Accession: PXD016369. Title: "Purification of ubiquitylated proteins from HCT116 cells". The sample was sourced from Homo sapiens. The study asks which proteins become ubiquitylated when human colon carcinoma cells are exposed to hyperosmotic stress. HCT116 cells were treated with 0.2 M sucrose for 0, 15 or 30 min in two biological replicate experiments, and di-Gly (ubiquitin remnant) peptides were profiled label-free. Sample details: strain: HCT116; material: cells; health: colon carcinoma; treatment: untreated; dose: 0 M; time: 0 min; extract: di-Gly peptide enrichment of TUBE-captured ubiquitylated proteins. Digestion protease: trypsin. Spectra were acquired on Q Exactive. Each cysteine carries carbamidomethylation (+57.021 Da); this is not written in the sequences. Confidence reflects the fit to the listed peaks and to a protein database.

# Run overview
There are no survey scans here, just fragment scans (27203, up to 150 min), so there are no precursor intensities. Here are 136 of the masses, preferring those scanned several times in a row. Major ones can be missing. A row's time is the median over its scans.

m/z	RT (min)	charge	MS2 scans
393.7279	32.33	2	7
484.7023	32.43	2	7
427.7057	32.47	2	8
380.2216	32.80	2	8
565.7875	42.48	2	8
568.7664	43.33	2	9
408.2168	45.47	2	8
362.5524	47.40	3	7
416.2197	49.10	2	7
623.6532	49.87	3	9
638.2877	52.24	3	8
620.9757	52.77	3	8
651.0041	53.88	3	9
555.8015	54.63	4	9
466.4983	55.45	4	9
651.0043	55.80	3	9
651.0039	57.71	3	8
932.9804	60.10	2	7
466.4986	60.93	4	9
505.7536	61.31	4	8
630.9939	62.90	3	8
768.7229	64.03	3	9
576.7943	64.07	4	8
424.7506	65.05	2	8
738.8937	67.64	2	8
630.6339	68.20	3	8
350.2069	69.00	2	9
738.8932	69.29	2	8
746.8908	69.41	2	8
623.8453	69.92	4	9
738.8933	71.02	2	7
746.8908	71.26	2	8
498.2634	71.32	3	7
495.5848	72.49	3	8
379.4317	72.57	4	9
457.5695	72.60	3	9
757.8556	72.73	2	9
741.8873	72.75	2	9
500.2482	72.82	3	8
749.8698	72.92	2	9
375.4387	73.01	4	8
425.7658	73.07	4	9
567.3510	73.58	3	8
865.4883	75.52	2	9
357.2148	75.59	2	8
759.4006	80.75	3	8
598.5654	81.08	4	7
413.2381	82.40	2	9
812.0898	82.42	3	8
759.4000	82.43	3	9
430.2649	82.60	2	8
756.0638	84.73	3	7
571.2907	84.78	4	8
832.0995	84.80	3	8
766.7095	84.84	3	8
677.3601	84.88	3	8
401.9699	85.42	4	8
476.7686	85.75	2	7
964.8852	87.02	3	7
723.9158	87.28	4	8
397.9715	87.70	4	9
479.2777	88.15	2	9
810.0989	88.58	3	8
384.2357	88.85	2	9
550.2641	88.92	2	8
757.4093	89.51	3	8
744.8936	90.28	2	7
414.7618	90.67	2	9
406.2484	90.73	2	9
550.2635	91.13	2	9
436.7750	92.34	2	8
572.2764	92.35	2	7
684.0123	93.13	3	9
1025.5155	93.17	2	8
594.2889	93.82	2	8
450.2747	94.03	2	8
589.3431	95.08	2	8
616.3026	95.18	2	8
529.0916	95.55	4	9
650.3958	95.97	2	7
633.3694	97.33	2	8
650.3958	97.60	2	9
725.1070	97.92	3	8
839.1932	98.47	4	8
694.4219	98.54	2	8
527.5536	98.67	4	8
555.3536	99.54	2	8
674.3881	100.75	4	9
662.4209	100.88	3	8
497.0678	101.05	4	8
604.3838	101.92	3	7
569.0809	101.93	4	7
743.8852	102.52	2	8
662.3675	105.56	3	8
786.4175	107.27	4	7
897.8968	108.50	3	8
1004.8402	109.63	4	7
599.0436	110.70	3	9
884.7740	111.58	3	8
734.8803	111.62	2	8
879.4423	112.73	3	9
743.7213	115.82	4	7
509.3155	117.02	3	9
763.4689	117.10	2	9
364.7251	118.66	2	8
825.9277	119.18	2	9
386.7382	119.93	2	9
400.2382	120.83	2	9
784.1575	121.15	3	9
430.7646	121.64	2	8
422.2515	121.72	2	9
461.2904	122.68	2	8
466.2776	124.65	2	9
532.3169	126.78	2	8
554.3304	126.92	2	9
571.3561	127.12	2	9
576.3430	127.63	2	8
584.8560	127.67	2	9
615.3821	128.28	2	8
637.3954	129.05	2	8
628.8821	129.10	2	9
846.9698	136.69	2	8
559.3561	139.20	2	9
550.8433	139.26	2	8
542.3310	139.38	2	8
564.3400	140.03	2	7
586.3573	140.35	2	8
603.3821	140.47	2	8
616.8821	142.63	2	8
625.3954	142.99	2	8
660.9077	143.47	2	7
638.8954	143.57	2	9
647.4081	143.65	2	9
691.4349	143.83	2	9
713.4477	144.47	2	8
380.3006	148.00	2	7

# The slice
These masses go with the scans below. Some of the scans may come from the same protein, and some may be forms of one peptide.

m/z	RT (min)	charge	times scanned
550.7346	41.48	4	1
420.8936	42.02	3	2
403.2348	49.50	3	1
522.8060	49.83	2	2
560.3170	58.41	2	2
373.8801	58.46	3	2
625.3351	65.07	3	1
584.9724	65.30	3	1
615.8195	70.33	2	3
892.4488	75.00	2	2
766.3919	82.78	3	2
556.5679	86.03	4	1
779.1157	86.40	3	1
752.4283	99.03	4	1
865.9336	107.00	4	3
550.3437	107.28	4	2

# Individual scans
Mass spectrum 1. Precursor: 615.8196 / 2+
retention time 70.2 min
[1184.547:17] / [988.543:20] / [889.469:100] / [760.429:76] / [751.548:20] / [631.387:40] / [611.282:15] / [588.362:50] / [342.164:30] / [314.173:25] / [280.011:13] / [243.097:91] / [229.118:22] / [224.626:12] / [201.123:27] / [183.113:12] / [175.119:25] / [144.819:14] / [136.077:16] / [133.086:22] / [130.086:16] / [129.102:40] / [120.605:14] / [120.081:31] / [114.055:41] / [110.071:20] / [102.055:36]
Peptide call: [Acetyl]-AEVEETLK[GG]R
ID confidence: near certain, 99%
Alternative assignments: -
Peak annotations: 102.055 is immonium E | 114.055 is b1 | 175.119 is y1 | 201.123 is int(EV-CO) | 229.118 is int(EV) | 243.097 is b2 | 314.173 is a3 | 342.164 is b3 | 631.387 is y4 | 760.429 is y5 | 889.469 is y6 | 988.543 is y7

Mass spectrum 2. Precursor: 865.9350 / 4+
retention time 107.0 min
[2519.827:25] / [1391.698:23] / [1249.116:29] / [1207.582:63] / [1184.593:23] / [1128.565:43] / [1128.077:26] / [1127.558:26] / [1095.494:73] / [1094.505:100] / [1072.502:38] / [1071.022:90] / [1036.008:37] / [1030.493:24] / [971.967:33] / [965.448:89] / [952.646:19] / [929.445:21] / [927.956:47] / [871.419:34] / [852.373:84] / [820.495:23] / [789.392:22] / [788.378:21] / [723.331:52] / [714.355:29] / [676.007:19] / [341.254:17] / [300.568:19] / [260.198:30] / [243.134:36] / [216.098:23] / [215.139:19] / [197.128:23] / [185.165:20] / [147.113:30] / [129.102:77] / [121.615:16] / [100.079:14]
Peptide call: IVKPNGEK[GG]PDEFESGISQALLELEM[Oxidation]NSDLK
ID confidence: likely, 80%
Alternative assignments: IVK[GG]PNGEKPDEFESGISQALLELEM[Oxidation]NSDLK (long shot, 10%)
Peak annotations, taking the likeliest candidate: 129.102 is y1-H2O | 147.113 is y1 | 185.165 is a2 | 215.139 is int(LE-CO) | 216.098 is int(SQ) | 243.134 is int(LE) | 260.198 is y2 | 341.254 is b3 | 714.355 is b19^3 | 723.331 is y6 | 788.378 is y7-CH4SO | 852.373 is y7 | 871.419 is b15^2 | 927.956 is b16^2 | 965.448 is y8 | 1071.022 is b19^2 | 1094.505 is y9 | 1127.558 is b20^2 | 1207.582 is y10 | 1391.698 is y12

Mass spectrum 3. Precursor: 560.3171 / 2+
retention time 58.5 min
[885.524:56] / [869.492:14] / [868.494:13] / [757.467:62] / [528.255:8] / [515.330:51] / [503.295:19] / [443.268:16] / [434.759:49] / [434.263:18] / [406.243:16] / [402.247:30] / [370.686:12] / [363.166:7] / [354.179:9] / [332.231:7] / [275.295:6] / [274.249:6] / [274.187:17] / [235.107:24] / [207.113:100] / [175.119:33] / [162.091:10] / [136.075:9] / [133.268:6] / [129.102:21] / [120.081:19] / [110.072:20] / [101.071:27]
Peptide call: SFQK[GG]IQVR
ID confidence: near certain, 99%
Alternative assignments: -
Peak annotations: 101.071 is immonium Q | 120.081 is immonium F | 175.119 is y1 | 207.113 is a2 | 235.107 is b2 | 274.187 is y2 | 363.166 is b3 | 402.247 is y3 | 443.268 is y6^2 | 515.330 is y4 | 757.467 is y5 | 868.494 is y6-NH3 | 869.492 is y6-NH3 M+1 | 885.524 is y6

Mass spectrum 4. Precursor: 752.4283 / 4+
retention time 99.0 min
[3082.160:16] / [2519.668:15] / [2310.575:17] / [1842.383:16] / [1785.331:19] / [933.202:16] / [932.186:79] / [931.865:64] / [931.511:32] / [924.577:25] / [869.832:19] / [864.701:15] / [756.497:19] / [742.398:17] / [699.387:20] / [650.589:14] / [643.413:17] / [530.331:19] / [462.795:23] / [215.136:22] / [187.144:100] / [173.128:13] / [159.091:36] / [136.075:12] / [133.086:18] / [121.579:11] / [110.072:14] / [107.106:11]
Peptide call: TLWINRITAASQEHGLKYPALIGNLVK
ID confidence: toss-up, 60%
Alternative assignments: -
Peak annotations: 110.072 is immonium H | 136.075 is immonium Y | 159.091 is immonium W | 187.144 is a2 | 215.136 is b2 | 462.795 is y9^2 | 530.331 is y5 | 643.413 is y6 | 756.497 is y7 | 924.577 is y9 | 931.511 is y25^3

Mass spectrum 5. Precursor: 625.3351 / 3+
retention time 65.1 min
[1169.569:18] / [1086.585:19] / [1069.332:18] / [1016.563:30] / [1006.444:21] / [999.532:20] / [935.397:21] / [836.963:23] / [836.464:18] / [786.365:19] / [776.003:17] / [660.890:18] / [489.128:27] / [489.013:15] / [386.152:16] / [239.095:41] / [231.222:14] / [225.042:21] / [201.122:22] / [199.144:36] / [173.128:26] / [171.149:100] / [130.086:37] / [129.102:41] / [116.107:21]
Peptide call: no peptide assigned

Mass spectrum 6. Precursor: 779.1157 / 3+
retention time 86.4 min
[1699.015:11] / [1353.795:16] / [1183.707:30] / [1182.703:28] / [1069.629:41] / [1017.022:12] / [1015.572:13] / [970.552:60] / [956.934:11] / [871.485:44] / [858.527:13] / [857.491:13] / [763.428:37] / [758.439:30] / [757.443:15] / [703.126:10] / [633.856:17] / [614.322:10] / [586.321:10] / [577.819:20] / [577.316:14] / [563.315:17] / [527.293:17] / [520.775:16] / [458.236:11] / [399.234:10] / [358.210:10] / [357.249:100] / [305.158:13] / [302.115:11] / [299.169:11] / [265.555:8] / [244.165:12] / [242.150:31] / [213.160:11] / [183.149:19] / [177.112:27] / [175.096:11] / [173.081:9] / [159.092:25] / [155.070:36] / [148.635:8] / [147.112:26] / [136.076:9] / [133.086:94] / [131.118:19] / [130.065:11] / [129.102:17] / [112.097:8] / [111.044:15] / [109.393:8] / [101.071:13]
Peptide call: LQSQK[GG]GVQGIIVVNTEGIPIK
ID confidence: very likely, 90%
Alternative assignments: -
Peak annotations: 101.071 is immonium Q | 129.102 is y1-H2O | 147.112 is y1 | 242.150 is b2 | 299.169 is int(QGI) | 357.249 is y3 | 399.234 is int(K[GG]GV) | 458.236 is int(SQK[GG]) | 520.775 is b9^2 | 527.293 is int(QK[GG]GV) | 577.316 is b10^2 | 633.856 is b11^2 | 757.443 is y7 | 871.485 is y8 | 970.552 is y9 | 1069.629 is y10 | 1182.703 is y11 | 1183.707 is y11 M+1

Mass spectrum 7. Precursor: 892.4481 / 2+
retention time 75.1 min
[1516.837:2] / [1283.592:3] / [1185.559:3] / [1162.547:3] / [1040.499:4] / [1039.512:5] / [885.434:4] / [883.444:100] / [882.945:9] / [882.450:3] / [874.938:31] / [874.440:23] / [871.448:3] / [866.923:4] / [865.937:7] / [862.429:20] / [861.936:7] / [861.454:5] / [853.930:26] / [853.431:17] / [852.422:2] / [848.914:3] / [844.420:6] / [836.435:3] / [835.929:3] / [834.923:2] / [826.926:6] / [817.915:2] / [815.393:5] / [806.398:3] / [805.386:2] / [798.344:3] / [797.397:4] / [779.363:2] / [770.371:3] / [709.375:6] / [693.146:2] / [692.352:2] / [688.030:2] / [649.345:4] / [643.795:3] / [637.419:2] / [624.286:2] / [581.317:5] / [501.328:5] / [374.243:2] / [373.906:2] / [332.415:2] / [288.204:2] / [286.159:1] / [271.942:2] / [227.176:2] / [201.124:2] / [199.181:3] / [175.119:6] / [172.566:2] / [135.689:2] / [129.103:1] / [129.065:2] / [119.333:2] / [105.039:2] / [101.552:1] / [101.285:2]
Peptide call: unknown

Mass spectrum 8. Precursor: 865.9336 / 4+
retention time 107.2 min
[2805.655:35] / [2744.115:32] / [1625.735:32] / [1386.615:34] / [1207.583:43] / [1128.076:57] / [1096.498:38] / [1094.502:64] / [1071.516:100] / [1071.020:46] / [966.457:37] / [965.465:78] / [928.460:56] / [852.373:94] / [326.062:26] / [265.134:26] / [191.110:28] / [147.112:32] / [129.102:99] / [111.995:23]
Peptide call: IVK[GG]PNGEKPDEFESGISQALLELEM[Oxidation]NSDLK
ID confidence: toss-up, 40%
Alternative assignments: IVKPNGEK[GG]PDEFESGISQALLELEM[Oxidation]NSDLK (long shot, 20%)
Peak annotations, taking the likeliest candidate: 129.102 is y1-H2O | 147.112 is y1 | 852.373 is y7 | 965.465 is y8 | 1071.020 is b19^2 | 1071.516 is b19^2 M+1 | 1094.502 is y9 | 1207.583 is y10

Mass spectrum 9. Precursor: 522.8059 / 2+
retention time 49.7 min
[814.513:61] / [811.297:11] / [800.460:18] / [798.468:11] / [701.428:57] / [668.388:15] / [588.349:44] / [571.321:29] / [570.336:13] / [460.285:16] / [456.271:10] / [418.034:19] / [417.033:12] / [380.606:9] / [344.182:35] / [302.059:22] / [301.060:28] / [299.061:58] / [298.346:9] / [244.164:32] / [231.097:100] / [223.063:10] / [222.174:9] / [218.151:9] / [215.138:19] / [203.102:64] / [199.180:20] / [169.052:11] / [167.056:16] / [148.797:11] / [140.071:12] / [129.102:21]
Peptide call: TELIQK[GG]AK
ID confidence: near certain, 98%
Alternative assignments: -
Peak annotations: 129.102 is y1-H2O | 203.102 is a2 | 218.151 is y2 | 231.097 is b2 | 344.182 is b3 | 460.285 is y3 | 570.336 is y4-H2O | 571.321 is y4-NH3 | 588.349 is y4 | 701.428 is y5 | 814.513 is y6

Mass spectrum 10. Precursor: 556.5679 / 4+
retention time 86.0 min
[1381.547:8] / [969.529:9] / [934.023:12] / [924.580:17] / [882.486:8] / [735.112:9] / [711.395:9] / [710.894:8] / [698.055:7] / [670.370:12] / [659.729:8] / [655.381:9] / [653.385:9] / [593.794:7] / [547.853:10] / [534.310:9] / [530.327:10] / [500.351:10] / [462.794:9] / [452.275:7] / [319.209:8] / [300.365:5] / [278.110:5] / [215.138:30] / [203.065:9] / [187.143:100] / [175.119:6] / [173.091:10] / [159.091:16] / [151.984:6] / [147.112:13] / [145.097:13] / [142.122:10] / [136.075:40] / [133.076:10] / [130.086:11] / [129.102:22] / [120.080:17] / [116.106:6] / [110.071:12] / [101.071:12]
Peptide call: ITAASQEHGLKYPALIGNLVK
ID confidence: very likely, 90%
Alternative assignments: -
Peak annotations: 101.071 is immonium Q | 110.071 is immonium H | 129.102 is y1-H2O | 130.086 is y1-NH3 | 136.075 is immonium Y | 145.097 is int(TA-CO) | 147.112 is y1 | 173.091 is int(TA) | 187.143 is a2 | 215.138 is b2 | 462.794 is y9^2 | 530.327 is y5 | 670.370 is y19^3 | 924.580 is y9 | 934.023 is y17^2 | 969.529 is y18^2

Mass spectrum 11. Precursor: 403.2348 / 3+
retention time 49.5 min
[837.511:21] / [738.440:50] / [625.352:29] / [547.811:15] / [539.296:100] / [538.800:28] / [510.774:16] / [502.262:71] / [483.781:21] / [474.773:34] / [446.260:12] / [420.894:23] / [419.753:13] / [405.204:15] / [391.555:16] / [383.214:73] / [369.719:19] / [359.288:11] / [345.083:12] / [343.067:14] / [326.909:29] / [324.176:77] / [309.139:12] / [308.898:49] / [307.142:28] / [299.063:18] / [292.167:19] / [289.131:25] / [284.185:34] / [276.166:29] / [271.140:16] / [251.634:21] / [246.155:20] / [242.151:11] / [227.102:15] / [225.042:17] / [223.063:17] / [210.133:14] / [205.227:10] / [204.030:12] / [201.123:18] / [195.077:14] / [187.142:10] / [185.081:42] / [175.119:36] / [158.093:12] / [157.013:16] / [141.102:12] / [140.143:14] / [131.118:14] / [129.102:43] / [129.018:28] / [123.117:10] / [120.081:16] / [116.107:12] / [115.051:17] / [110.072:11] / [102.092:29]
Peptide call: IQEVLK[GG]HAR
ID confidence: near certain, 99%
Alternative assignments: -
Peak annotations: 110.072 is immonium H | 158.093 is y1-NH3 | 175.119 is y1 | 242.151 is b2 | 246.155 is y2 | 369.719 is y5^2 | 383.214 is y3 | 474.773 is y7-H2O^2 | 483.781 is y7^2 | 538.800 is y8-H2O^2 | 539.296 is y8-NH3^2 | 547.811 is y8^2 | 625.352 is y4 | 738.440 is y5 | 837.511 is y6

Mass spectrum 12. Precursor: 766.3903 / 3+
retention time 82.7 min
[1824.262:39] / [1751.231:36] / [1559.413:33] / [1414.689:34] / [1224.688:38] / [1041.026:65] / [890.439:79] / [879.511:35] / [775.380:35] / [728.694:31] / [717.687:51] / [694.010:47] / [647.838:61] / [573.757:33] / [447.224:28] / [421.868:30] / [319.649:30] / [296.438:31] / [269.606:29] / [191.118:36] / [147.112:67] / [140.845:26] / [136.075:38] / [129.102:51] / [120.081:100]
Peptide call: no confident match

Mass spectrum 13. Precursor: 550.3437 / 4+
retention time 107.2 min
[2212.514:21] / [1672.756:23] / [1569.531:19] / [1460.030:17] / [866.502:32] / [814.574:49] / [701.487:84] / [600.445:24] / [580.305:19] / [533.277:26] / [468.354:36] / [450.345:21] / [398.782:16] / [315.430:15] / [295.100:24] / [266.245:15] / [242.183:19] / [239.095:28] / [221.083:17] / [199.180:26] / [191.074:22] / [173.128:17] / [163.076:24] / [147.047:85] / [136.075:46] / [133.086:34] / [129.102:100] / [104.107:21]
Peptide call: no peptide assigned

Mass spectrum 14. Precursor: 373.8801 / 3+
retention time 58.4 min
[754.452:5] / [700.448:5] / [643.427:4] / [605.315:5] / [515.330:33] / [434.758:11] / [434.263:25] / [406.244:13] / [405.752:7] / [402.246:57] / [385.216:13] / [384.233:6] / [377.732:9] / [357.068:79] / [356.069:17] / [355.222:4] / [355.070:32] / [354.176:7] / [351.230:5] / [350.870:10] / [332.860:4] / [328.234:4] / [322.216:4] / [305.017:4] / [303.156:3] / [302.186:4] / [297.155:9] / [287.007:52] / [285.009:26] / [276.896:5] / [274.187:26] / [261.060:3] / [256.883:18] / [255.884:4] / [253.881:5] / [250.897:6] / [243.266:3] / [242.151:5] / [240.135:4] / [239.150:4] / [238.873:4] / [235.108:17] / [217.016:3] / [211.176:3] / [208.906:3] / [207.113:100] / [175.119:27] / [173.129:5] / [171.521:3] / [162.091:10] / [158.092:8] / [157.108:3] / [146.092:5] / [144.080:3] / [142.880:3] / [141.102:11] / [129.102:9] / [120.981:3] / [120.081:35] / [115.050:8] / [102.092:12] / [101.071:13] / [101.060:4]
Same neutral mass as scan 3, at another charge and at about the same time. Shared peaks include that scan's b2, y1, y2, y3 and y4.
Peptide call: SFQK[GG]IQVR
ID confidence: near certain, 99%
Alternative assignments: -
Peak annotations: 101.071 is immonium Q | 120.081 is immonium F | 157.108 is y1-H2O | 158.092 is y1-NH3 | 175.119 is y1 | 207.113 is a2 | 235.108 is b2 | 242.151 is int(IQ) | 274.187 is y2 | 303.156 is b4^2 | 384.233 is y3-H2O | 385.216 is y3-NH3 | 402.246 is y3 | 434.758 is y6-NH3^2 | 515.330 is y4

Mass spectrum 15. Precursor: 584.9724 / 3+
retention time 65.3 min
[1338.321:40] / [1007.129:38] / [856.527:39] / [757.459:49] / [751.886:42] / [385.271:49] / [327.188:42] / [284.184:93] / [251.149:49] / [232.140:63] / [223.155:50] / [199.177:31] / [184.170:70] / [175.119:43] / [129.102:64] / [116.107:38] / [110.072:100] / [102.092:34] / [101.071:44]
Peptide call: none found

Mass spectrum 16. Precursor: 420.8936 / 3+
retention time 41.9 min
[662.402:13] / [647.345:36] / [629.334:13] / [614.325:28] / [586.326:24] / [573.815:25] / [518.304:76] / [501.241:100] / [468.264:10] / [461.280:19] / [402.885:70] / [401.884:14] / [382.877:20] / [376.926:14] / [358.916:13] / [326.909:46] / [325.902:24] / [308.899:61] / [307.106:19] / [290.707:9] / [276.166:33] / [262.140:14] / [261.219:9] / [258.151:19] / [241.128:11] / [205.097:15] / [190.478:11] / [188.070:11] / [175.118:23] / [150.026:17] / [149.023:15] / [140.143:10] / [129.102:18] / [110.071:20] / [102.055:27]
Peptide call: TRENLEK[GG]TR
ID confidence: near certain, 99%
Alternative assignments: -
Peak annotations: 102.055 is immonium E | 175.118 is y1 | 241.128 is b2-NH3 | 276.166 is y2 | 501.241 is b4 | 518.304 is y3 | 586.326 is a5 | 614.325 is b5 | 629.334 is y4-H2O | 647.345 is y4

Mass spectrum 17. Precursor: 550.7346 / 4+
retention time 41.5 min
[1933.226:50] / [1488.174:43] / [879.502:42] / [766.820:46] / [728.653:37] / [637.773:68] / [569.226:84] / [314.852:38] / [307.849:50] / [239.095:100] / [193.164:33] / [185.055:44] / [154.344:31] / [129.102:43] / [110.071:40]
Peptide call: THNSEVEEDDM[Oxidation]DK[GG]HQQK
ID confidence: toss-up, 55%
Alternative assignments: -
Peak annotations: 110.071 is immonium H | 129.102 is y1-H2O | 569.226 is b5 | 637.773 is y9^2 | 766.820 is y11^2

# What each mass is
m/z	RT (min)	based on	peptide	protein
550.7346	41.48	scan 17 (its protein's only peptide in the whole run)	THNSEVEEDDM[Oxidation]DK[GG]HQQK (uncertain)	JAG1, if the peptide is right (rests on one peptide)
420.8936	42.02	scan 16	TRENLEK[GG]TR	CAVIN1
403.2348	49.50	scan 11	IQEVLK[GG]HAR	MRPL20
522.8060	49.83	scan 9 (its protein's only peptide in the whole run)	TELIQK[GG]AK	YWHAQ (rests on one peptide)
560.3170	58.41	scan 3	SFQK[GG]IQVR	RPS7
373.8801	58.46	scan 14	SFQK[GG]IQVR	RPS7
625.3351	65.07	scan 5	no label	-
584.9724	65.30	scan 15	no label	-
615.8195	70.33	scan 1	[Acetyl]-AEVEETLK[GG]R	DYNLRB1 (or a close relative)
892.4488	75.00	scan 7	no label	-
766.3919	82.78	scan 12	no label	-
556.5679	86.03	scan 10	ITAASQEHGLKYPALIGNLVK	MRPL20
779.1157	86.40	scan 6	LQSQK[GG]GVQGIIVVNTEGIPIK	DYNLRB1
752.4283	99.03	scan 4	TLWINRITAASQEHGLKYPALIGNLVK (uncertain)	MRPL20, if the peptide is right
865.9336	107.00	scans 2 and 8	IVKPNGEK[GG]PDEFESGISQALLELEM[Oxidation]NSDLK (site uncertain)	RPS7
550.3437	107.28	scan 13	no label	-

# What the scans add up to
- Scans 1 and 6: 2 peptides of Dynein light chain roadblock-type 1 (DYNLRB1, Q9NP97). These scans cover residues 2-31 of its 96 residues. 1 of the peptides could also come from a close relative.
- Scans 2, 3 and 14: 2 peptides of Small ribosomal subunit protein eS7 (RPS7, P62081). These scans cover residues 8-37 and 71-78 of its 194 residues. Scan 8 may belong here too.
- Scans 10 and 11: 2 peptides of Large ribosomal subunit protein bL20m (MRPL20, Q9BYC9). These scans cover residues 21-29 and 72-92 of its 149 residues. Scan 4 may belong here too.